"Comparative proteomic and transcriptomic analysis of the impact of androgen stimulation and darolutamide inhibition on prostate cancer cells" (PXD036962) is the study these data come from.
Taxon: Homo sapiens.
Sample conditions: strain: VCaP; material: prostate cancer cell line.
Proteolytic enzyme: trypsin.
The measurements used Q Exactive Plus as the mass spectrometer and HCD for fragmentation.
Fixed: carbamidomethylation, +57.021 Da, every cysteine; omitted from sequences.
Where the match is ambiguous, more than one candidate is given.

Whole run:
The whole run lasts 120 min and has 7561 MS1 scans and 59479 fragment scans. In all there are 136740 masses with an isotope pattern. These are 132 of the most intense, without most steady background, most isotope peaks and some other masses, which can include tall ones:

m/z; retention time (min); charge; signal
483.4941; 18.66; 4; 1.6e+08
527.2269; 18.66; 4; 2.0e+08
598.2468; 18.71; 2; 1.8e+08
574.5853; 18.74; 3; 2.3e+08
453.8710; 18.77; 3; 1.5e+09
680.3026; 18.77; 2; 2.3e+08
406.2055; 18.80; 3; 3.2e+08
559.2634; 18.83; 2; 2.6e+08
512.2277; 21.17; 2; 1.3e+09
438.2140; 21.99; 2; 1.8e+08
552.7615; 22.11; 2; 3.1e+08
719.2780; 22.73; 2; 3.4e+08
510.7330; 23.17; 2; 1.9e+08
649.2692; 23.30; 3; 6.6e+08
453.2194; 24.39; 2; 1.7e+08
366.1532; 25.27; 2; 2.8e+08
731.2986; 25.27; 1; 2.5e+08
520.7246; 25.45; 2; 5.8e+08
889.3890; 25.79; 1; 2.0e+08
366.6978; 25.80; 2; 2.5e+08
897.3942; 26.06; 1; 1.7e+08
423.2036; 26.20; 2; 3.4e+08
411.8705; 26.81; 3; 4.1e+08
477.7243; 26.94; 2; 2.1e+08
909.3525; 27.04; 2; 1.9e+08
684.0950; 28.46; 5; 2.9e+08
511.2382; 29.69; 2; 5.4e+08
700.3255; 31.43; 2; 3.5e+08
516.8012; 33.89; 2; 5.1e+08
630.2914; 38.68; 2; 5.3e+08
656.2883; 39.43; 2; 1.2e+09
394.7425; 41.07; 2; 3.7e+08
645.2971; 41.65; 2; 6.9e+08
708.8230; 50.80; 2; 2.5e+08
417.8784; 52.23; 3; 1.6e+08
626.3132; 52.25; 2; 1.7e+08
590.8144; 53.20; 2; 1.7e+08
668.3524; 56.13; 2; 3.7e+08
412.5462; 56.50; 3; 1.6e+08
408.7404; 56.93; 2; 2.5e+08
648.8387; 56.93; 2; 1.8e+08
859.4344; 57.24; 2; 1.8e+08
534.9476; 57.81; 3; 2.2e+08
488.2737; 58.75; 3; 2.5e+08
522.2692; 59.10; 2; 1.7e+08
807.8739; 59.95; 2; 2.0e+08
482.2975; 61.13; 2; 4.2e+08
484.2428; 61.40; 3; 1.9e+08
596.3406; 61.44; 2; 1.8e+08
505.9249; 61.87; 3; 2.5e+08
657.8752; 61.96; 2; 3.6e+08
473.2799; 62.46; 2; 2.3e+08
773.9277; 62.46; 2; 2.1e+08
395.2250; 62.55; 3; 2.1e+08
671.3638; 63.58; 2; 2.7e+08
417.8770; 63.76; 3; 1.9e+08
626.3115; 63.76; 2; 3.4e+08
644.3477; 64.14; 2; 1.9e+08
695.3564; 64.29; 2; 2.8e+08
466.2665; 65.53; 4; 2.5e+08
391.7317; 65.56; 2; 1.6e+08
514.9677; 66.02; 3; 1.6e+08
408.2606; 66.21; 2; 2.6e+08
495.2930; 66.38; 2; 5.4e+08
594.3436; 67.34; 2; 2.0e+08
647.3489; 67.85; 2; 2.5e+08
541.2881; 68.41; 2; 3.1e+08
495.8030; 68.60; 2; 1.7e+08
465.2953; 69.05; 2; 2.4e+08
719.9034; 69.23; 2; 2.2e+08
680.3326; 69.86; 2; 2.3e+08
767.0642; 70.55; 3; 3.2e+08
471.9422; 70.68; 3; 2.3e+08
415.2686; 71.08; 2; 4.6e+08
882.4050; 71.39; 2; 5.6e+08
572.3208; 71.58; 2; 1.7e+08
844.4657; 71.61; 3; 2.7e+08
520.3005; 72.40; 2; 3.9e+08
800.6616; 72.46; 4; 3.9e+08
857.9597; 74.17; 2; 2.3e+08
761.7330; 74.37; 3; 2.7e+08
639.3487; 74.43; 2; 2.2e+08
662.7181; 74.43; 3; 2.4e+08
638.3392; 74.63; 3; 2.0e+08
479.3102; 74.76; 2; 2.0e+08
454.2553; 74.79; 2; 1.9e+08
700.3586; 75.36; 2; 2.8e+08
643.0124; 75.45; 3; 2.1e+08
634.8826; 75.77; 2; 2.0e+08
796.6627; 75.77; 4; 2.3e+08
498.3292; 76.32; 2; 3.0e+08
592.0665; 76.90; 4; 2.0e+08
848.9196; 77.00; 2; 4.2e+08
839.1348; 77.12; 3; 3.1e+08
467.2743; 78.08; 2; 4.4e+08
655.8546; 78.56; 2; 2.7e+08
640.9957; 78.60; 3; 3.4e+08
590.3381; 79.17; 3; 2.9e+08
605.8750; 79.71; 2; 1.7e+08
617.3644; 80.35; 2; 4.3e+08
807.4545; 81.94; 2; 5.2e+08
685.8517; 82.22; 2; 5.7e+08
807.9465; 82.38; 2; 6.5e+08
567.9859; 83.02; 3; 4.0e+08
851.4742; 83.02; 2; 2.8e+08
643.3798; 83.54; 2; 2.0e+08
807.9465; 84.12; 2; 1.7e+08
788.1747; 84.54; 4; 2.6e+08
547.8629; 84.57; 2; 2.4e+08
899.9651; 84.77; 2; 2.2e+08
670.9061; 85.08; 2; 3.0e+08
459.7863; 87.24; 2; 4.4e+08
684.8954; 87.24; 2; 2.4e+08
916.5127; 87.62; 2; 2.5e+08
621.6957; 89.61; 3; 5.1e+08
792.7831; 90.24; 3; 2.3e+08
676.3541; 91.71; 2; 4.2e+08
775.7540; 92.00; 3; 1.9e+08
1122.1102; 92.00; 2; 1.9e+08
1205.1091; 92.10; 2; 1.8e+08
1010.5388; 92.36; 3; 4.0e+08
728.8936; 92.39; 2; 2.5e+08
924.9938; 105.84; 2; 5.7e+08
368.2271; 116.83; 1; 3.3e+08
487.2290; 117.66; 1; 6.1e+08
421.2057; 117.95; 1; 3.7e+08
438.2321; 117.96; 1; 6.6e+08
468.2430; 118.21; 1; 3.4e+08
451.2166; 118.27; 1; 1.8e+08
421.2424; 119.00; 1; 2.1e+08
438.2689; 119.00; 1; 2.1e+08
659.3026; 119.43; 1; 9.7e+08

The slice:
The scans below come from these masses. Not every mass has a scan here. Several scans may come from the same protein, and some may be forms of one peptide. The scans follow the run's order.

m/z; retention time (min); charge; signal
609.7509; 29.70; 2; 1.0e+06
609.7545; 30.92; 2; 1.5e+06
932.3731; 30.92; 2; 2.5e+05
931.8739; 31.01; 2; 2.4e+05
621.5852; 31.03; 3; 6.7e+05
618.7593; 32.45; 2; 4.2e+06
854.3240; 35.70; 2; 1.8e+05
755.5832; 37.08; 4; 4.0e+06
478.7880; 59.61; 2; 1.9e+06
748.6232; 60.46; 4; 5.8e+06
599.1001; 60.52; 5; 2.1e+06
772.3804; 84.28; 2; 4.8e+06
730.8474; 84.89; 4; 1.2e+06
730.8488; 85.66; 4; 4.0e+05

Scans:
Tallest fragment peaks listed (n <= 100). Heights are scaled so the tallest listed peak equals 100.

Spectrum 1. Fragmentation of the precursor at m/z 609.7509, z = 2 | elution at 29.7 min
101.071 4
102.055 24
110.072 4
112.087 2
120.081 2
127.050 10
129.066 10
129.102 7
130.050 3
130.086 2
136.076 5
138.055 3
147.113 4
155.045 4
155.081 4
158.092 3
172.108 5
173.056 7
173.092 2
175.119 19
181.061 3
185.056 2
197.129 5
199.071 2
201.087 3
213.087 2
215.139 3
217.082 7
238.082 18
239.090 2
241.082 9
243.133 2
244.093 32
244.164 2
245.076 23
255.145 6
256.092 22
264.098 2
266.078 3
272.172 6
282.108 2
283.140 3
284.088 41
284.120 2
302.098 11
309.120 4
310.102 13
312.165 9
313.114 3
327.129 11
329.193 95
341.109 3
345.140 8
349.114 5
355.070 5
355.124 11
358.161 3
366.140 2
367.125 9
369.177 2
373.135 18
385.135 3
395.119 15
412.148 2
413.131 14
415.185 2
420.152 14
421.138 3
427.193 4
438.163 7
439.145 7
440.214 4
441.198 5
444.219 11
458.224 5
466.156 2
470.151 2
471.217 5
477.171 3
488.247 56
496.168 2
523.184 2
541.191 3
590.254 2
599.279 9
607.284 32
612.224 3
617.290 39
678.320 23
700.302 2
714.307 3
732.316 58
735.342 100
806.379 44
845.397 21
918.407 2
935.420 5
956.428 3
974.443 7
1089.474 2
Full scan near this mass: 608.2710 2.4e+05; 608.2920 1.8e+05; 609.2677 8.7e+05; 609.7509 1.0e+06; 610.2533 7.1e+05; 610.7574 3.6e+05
Plausible peptides:
* DGE[-18.0106]EAGAYDGPR (60%)
* D[-18.0106]GEEAGAYDGPR (30%)
The doubt is over which residue is modified.
Assigned peaks for the leading candidate: 101.071 internal AG-CO, 102.055 immonium E, 112.087 immonium R-NH3, 129.066 internal AG, 136.076 immonium Y, 155.045 b2-H2O, 155.081 internal GP, 158.092 y1-NH3, 173.056 b2, 173.092 internal EA-CO, 175.119 y1, 201.087 internal EA, 213.087 internal E[-18.0106]E-CO, 241.082 internal E[-18.0106]E, 255.145 y2-NH3, 256.092 a3, 266.078 b3-H2O, 272.172 y2, 284.088 b3, 312.165 y3-NH3, 329.193 y3, 385.135 a4, 395.119 b4-H2O, 413.131 b4, 427.193 y4-NH3, 444.219 y4, 466.156 b5-H2O, 523.184 b6-H2O, 541.191 b6, 590.254 y5-NH3, 607.284 y5, 612.224 b7, 678.320 y6, 735.342 y7, 806.379 y8, 935.420 y9

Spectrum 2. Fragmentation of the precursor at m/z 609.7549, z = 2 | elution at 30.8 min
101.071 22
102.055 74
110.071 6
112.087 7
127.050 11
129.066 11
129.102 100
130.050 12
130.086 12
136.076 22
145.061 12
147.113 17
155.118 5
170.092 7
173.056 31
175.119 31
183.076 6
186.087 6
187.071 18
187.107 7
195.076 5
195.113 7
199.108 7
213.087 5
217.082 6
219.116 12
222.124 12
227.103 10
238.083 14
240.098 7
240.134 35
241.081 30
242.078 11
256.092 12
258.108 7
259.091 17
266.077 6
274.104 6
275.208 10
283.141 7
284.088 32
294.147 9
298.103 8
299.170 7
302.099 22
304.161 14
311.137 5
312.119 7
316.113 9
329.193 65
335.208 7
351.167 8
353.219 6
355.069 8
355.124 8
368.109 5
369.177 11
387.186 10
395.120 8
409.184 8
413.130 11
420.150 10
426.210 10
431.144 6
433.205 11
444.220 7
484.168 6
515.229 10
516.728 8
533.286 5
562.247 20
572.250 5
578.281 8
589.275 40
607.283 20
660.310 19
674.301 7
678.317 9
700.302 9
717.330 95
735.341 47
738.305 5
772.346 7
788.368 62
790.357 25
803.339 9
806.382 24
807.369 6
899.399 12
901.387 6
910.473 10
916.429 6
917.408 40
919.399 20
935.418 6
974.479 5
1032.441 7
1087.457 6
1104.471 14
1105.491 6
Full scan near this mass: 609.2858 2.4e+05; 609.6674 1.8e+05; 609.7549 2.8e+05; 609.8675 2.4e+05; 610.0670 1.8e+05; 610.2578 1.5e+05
Plausible peptides:
* DGEEAGAYD[-18.0106]GPR (90%)
Assigned peaks: 102.055 immonium E, 112.087 immonium R-NH3, 136.076 immonium Y, 145.061 a2, 173.056 b2, 175.119 y1, 240.098 internal EAG-H2O, 258.108 internal EAG, 274.104 a3, 284.088 b3-H2O, 298.103 internal GEE-H2O, 302.099 b3, 316.113 internal GEE, 329.193 y3, 409.184 y4-NH3, 413.130 b4-H2O, 426.210 y4, 431.144 b4, 484.168 b5-H2O, 572.250 y5-NH3, 589.275 y5, 660.310 y6, 700.302 y7-NH3, 717.330 y7, 788.368 y8, 899.399 y9-H2O, 917.408 y9

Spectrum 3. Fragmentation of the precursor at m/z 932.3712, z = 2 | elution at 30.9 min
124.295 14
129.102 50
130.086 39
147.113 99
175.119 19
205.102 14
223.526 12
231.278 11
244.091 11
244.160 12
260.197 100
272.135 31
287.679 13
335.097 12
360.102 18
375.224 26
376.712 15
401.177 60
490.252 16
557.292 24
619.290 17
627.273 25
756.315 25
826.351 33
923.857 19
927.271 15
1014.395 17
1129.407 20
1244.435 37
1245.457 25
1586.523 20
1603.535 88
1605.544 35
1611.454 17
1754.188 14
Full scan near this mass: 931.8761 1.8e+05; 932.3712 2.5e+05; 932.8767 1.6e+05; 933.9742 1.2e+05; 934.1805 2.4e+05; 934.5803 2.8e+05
Plausible peptides:
* RDEPEEEEDDEDDLK with an M+1 precursor (99%)
Assigned peaks: 129.102 y1-H2O, 130.086 y1-NH3, 147.113 y1, 260.197 y2, 272.135 b2, 360.102 internal EDD, 375.224 y3, 401.177 b3, 490.252 y4, 619.290 y5, 627.273 b5, 756.315 b6, 1014.395 b8, 1129.407 b9, 1244.435 b10, 1586.523 b13-NH3, 1603.535 b13

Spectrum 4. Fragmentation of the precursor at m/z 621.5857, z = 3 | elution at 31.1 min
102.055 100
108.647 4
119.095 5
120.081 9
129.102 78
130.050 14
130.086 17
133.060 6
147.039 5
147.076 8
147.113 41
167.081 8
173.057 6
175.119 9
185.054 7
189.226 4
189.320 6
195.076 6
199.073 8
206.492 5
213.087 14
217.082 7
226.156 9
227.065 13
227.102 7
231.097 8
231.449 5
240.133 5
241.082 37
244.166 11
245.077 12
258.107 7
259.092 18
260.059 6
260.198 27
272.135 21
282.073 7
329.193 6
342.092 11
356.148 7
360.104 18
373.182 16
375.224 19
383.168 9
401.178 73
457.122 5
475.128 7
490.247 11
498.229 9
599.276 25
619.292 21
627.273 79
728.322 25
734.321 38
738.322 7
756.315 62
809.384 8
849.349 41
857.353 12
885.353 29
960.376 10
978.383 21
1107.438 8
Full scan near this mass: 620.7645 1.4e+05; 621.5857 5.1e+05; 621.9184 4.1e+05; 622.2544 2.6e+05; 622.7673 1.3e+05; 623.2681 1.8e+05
Plausible peptides:
* RDEPEEEEDDEDDLK (99%)
Assigned peaks: 102.055 immonium E, 129.102 y1-H2O, 130.086 y1-NH3, 147.113 y1, 217.082 internal DE-CO, 227.065 internal DE-H2O, 227.102 internal EP, 231.097 internal EE-CO, 241.082 internal EE-H2O, 245.077 internal DE, 259.092 internal EE, 260.198 y2, 272.135 b2, 342.092 internal EDD-H2O, 356.148 internal EPE, 360.104 internal EDD, 373.182 a3, 375.224 y3, 383.168 b3-H2O, 401.178 b3, 475.128 internal DDED, 490.247 y4, 498.229 b4, 599.276 a5, 619.292 y5, 627.273 b5, 728.322 a6, 734.321 y6, 756.315 b6, 849.349 y7, 885.353 b7, 960.376 y8-H2O, 978.383 y8, 1107.438 y9

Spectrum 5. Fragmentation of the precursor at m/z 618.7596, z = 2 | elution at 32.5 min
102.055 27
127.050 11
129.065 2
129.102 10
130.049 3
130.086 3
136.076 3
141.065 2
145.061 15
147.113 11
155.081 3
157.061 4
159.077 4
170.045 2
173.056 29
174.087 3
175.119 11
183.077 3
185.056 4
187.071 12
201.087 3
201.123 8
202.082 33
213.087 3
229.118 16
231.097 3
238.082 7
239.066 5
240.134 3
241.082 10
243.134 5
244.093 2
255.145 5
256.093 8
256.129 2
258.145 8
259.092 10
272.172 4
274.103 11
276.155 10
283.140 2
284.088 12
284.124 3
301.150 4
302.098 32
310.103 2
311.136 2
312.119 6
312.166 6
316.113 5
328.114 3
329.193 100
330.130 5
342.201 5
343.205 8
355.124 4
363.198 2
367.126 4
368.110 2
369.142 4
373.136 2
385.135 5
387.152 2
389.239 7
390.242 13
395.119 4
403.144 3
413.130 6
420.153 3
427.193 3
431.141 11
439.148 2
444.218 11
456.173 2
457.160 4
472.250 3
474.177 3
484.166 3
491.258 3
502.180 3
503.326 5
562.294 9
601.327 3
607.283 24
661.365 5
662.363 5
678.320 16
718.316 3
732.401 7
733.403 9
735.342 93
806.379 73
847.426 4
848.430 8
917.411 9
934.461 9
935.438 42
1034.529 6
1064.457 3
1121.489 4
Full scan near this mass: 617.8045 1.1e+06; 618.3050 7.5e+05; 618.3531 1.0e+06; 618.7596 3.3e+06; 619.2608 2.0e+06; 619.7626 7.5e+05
Compared with scan 2, the neutral mass is about 18.01 Da heavier. Shared peaks include that scan's b2, b3, b4, y1 and y3. Moved by the same mass: scan 2's y4 to 444.218, y5 to 607.283, y6 to 678.320, y7 to 735.342, y8 to 806.379.
Plausible peptides:
* DGEEAGAYDGPR (99%)
Assigned peaks: 102.055 immonium E, 129.065 internal AG, 136.076 immonium Y, 145.061 a2, 155.081 internal GP, 159.077 internal GE-CO, 173.056 b2, 175.119 y1, 183.077 internal EA-H2O, 187.071 internal GE, 201.087 internal EA, 231.097 internal EE-CO, 241.082 internal EE-H2O, 255.145 y2-NH3, 259.092 internal EE, 272.172 y2, 274.103 a3, 284.088 b3-H2O, 302.098 b3, 312.119 internal EEA-H2O, 312.166 y3-NH3, 316.113 internal GEE, 329.193 y3, 330.130 internal EEA, 387.152 internal GEEA, 403.144 a4, 413.130 b4-H2O, 427.193 y4-NH3, 431.141 b4, 444.218 y4, 484.166 b5-H2O, 502.180 b5, 607.283 y5, 678.320 y6, 718.316 y7-NH3, 735.342 y7, 806.379 y8, 917.411 y9-H2O, 1064.457 y10, 1121.489 y11

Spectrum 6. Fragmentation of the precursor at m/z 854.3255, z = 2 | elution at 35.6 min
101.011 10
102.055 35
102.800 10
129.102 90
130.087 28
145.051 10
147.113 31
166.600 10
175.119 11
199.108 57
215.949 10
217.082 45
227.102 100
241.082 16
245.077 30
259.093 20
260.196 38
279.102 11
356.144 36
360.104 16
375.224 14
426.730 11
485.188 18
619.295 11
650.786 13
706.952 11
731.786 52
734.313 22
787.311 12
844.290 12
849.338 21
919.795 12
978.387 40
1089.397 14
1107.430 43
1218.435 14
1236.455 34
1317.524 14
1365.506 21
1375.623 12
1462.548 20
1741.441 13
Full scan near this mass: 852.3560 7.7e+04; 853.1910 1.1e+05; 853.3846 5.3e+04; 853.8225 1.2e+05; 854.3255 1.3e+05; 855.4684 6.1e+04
Plausible peptides:
* DEPEEEEDDEDDLK with an M+1 precursor (99%)
Assigned peaks: 102.055 immonium E, 129.102 y1-H2O, 130.087 y1-NH3, 147.113 y1, 199.108 internal EP-CO, 217.082 a2, 227.102 internal EP, 241.082 internal EE-H2O, 245.077 b2, 259.093 internal EE, 260.196 y2, 356.144 internal EPE, 360.104 internal EDD, 375.224 y3, 485.188 internal EPEE, 619.295 y5, 731.786 y12++, 734.313 y6, 787.311 y13-H2O++, 849.338 y7, 978.387 y8, 1107.430 y9, 1236.455 y10, 1365.506 y11, 1462.548 y12

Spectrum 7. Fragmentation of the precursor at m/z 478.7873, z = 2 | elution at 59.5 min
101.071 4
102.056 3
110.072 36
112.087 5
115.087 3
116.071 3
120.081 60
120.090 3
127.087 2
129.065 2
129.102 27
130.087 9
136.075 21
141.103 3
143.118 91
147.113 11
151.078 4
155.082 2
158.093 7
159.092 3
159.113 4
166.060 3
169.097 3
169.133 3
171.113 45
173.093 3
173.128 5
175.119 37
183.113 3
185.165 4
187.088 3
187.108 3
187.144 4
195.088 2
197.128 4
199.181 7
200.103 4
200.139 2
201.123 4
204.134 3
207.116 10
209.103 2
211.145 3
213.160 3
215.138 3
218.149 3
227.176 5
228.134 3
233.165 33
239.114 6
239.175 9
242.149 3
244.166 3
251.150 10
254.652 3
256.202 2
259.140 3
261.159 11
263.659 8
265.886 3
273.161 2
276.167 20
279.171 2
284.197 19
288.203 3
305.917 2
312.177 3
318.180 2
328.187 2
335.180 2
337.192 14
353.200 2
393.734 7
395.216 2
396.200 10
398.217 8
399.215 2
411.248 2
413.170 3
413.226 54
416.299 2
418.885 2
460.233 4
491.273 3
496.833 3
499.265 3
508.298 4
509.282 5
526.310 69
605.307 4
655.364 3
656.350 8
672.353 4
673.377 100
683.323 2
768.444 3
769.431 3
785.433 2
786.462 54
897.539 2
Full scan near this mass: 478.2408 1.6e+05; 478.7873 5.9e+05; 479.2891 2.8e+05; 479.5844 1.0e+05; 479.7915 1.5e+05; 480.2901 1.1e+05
Plausible peptides:
* GLLFLHTR (99%)
Assigned peaks: 110.072 immonium H, 112.087 immonium R-NH3, 120.081 immonium F, 143.118 a2, 158.093 y1-NH3, 171.113 b2, 175.119 y1, 199.181 internal LL-CO, 227.176 internal LL, 233.165 internal LF-CO, 239.114 internal HT, 251.150 internal LH, 254.652 y4-H2O++, 256.202 a3, 259.140 y2-NH3, 261.159 internal LF, 263.659 y4++, 276.167 y2, 284.197 b3, 328.187 y5-H2O++, 337.192 y5++, 393.734 y6++, 395.216 y3-H2O, 396.200 y3-NH3, 398.217 internal FLH, 413.226 y3, 499.265 internal FLHT, 508.298 y4-H2O, 509.282 y4-NH3, 526.310 y4, 655.364 y5-H2O, 656.350 y5-NH3, 673.377 y5, 768.444 y6-H2O, 769.431 y6-NH3, 786.462 y6

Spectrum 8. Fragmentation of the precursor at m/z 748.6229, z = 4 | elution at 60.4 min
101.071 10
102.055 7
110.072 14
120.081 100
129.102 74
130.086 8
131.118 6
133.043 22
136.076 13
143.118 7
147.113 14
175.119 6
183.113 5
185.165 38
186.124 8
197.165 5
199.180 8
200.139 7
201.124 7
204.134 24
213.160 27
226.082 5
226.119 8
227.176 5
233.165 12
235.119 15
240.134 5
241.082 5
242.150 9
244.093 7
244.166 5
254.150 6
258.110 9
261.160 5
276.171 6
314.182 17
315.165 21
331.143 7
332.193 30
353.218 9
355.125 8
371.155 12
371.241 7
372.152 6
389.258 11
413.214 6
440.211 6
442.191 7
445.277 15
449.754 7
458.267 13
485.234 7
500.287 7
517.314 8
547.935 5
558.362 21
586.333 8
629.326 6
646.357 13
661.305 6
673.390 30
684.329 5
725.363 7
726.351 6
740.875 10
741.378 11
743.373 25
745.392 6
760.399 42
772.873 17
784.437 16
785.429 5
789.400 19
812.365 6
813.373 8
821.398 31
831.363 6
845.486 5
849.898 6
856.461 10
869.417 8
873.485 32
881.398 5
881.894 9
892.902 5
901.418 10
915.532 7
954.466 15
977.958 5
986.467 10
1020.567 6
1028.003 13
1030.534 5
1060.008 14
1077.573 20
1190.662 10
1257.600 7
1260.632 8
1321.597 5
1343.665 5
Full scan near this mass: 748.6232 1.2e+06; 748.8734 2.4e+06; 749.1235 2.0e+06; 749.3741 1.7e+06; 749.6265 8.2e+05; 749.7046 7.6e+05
Plausible peptides:
* KFIQENIFGICPHM[+15.9949]TEDNKDLIQGK (99%)
Assigned peaks: 101.071 immonium Q, 102.055 immonium E, 110.072 immonium H, 120.081 immonium F, 129.102 y1-H2O, 130.086 y1-NH3, 133.043 immonium C(cam), 147.113 y1, 186.124 b3-H2O++, 199.180 internal LI-CO, 204.134 y2, 226.082 internal EN-H2O, 227.176 internal LI, 233.165 internal FI-CO, 235.119 internal PH, 242.150 internal IQ, 244.093 internal EN, 258.110 internal QE, 261.160 internal FI, 276.171 b2, 314.182 y3-H2O, 315.165 y3-NH3, 331.143 internal GIC, 332.193 y3, 371.241 b3-H2O, 372.152 internal QEN, 389.258 b3, 445.277 y4, 449.754 y8-NH3++, 458.267 y8++, 485.234 internal IQEN, 500.287 b4-NH3, 517.314 b4, 547.935 y14+++, 558.362 y5, 629.326 b5-NH3, 646.357 b5, 673.390 y6, 740.875 y13-CH4SO++, 741.378 y13-CH4SO++ isotope, 743.373 b6-NH3, 760.399 b6, 772.873 y13++, 789.400 y14-CH4SO++, 821.398 y14++, 845.486 a7, 856.461 b7-NH3, 869.417 y15-CH4SO++, 873.485 b7, 892.902 y15-NH3++, 901.418 y15++, 915.532 y8, 954.466 y17-CH4SO++, 977.958 y17-NH3++, 986.467 y17++, 1028.003 y18-CH4SO++, 1060.008 y18++, 1077.573 b9, 1190.662 b10

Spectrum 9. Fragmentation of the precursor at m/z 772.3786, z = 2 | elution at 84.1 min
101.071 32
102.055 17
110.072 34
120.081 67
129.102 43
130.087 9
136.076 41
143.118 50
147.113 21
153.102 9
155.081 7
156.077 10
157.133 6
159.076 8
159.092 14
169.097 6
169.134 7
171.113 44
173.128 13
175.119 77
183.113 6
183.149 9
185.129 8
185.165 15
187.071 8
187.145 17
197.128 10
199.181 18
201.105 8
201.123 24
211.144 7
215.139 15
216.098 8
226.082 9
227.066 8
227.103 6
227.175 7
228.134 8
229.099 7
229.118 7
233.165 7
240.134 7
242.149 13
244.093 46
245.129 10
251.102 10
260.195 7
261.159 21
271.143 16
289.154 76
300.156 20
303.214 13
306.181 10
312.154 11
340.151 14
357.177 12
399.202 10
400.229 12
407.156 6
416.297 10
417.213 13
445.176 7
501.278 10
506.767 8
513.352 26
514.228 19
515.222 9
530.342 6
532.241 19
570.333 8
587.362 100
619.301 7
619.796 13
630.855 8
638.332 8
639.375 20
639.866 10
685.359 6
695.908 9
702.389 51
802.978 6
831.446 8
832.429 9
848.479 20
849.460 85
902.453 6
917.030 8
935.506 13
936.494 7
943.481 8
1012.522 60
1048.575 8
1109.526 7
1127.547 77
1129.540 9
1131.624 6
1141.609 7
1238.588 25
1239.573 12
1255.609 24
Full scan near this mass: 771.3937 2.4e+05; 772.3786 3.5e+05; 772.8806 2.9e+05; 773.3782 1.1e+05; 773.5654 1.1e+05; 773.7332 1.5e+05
Plausible peptides:
* [+27.9949]-FLQDYFDGNLKR (60%)
Assigned peaks: 101.071 immonium Q, 120.081 immonium F, 136.076 immonium Y, 175.119 y1, 216.098 internal QD-CO, 228.134 internal NL, 242.149 internal LQ, 244.093 internal QD, 261.159 a2, 271.143 b2-H2O, 289.154 b2, 303.214 y2, 357.177 internal LQD, 399.202 b3-H2O, 407.156 internal QDY, 416.297 y3, 417.213 b3, 506.767 y8++, 514.228 b4-H2O, 530.342 y4, 532.241 b4, 570.333 y5-NH3, 587.362 y5, 619.301 y10-H2O++, 619.796 y10-NH3++, 685.359 y6-NH3, 702.389 y6, 831.446 y7-H2O, 832.429 y7-NH3, 849.460 y7, 1012.522 y8, 1127.547 y9, 1238.588 y10-NH3, 1255.609 y10

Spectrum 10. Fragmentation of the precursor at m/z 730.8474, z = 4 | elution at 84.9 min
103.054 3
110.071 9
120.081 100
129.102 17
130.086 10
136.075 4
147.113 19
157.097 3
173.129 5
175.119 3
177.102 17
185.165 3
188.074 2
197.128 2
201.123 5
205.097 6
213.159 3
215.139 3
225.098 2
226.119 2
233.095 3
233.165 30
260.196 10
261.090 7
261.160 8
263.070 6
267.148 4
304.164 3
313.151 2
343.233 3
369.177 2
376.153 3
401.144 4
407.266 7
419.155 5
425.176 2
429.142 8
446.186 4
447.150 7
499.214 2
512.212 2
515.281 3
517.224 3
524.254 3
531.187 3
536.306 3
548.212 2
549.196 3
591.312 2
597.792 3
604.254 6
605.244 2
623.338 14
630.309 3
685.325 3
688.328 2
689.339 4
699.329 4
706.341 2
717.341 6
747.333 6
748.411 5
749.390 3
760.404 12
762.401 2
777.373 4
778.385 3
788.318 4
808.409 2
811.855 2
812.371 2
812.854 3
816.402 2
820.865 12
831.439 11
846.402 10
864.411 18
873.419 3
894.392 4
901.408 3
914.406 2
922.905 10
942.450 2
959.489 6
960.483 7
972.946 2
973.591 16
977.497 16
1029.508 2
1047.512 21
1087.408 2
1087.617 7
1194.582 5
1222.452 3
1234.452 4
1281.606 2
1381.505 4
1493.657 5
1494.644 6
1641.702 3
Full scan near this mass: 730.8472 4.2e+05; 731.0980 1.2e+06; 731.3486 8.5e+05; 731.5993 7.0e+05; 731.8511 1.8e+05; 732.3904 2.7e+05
Plausible peptides:
* FISDKDASIVGFFD[-18.0106]DSFSEAHSEFLK (45%)
* FISDKDASIVGFFDD[-18.0106]SFSEAHSEFLK (45%)
The doubt is over which residue is modified.
Assigned peaks for the leading candidate: 110.071 immonium H, 120.081 immonium F, 129.102 y1-H2O, 130.086 y1-NH3, 147.113 y1, 157.097 internal VG, 173.129 internal IS-CO, 177.102 internal GF-CO, 185.165 internal IV-CO, 201.123 internal IS, 205.097 internal GF, 213.159 internal IV, 225.098 internal HS, 233.165 a2, 260.196 y2, 261.160 b2, 304.164 internal VGF, 407.266 y3, 425.176 internal SEAH, 446.186 internal SDKD, 447.150 internal FD[-18.0106]DS, 524.254 y9++, 536.306 y4, 591.312 b5, 597.792 y10++, 623.338 y5, 688.328 b6-H2O, 706.341 b6, 747.333 y13++, 760.404 y6, 777.373 b7, 811.855 y14-H2O++, 820.865 y14++, 831.439 y7, 846.402 b8-H2O, 864.411 b8, 894.392 y15++, 914.406 y16-NH3++, 922.905 y16++, 959.489 b9-H2O, 960.483 y8, 977.497 b9, 1029.508 y9-H2O, 1047.512 y9, 1194.582 y10, 1281.606 y11, 1493.657 y13

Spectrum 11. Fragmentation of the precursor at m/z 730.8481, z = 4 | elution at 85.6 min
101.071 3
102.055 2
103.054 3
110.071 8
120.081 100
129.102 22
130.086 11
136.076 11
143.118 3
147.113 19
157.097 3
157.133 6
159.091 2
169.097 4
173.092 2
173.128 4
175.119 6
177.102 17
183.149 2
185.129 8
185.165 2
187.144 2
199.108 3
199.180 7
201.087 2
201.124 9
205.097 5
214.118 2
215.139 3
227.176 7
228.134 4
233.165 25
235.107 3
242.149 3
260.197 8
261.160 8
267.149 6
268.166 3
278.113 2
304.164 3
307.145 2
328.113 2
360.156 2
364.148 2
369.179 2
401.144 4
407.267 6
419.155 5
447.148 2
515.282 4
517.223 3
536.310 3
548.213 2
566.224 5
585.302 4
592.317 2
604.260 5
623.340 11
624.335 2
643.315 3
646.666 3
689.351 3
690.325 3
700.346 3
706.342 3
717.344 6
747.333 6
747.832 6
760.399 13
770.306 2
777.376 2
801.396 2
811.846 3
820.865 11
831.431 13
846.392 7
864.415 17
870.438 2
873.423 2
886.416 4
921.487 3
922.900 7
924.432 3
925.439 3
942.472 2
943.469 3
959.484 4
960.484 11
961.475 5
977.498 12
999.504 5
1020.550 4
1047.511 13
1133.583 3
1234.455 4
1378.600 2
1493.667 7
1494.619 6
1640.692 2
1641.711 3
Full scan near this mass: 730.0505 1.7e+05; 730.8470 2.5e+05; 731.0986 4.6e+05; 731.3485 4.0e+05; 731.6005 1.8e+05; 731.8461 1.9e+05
Plausible peptides:
* FISDKDASIVGFFDD[-18.0106]SFSEAHSEFLK (40%)
* FISDKDASIVGFFD[-18.0106]DSFSEAHSEFLK (40%)
* FISDKDASIVGFFDDS[-18.0106]FSEAHSEFLK (10%)
The doubt is over which residue is modified.
Assigned peaks for the leading candidate: 102.055 immonium E, 110.071 immonium H, 120.081 immonium F, 129.102 y1-H2O, 130.086 y1-NH3, 147.113 y1, 157.097 internal VG, 173.092 internal EA-CO, 173.128 internal IS-CO, 177.102 internal GF-CO, 201.087 internal EA, 201.124 internal IS, 205.097 internal GF, 233.165 a2, 235.107 internal SF, 260.197 y2, 261.160 b2, 304.164 internal VGF, 364.148 internal FSE, 407.267 y3, 419.155 internal D[-18.0106]SFS, 447.148 internal FDD[-18.0106]S, 536.310 y4, 623.340 y5, 706.342 b6, 747.333 y13++, 747.832 y13++ isotope, 760.399 y6, 777.376 b7, 811.846 y14-H2O++, 820.865 y14++, 831.431 y7, 846.392 b8-H2O, 864.415 b8, 922.900 y16++, 925.439 b25+++, 942.472 y8-H2O, 959.484 b9-H2O, 960.484 y8, 977.498 b9, 1047.511 y9, 1133.583 b11, 1493.667 y13

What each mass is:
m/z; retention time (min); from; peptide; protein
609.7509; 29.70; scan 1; DGE[-18.0106]EAGAYDGPR (site uncertain); PDIA3
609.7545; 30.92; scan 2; DGEEAGAYD[-18.0106]GPR; PDIA3
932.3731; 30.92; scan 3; RDEPEEEEDDEDDLK with an M+1 precursor; WNK2
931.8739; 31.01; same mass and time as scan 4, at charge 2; RDEPEEEEDDEDDLK; WNK2
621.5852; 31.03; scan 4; RDEPEEEEDDEDDLK; WNK2
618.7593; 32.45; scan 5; DGEEAGAYDGPR; PDIA3
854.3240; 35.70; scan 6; DEPEEEEDDEDDLK with an M+1 precursor; WNK2
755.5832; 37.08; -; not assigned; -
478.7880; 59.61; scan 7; GLLFLHTR; WNK2
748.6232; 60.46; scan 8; KFIQENIFGICPHM[+15.9949]TEDNKDLIQGK; PDIA3
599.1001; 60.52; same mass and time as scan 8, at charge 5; KFIQENIFGICPHM[+15.9949]TEDNKDLIQGK; PDIA3
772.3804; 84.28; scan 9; [+27.9949]-FLQDYFDGNLKR (uncertain); PDIA3, if the peptide is right
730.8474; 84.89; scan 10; FISDKDASIVGFFD[-18.0106]DSFSEAHSEFLK (site uncertain); PDIA3
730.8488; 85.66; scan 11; FISDKDASIVGFFDD[-18.0106]SFSEAHSEFLK (site uncertain); PDIA3

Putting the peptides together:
- Scans 1, 2, 5, 8, 10 and 11: 3 peptides of Protein disulfide-isomerase A3 (PDIA3, P30101). These scans cover residues 108-119, 148-173 and 234-258 of its 505 residues. Scan 9 may belong here too.
- Scans 3, 4, 6 and 7: 3 peptides of Serine/threonine-protein kinase WNK2 (WNK2, Q9Y3S1). These scans cover residues 170-184 and 308-315 of its 2297 residues.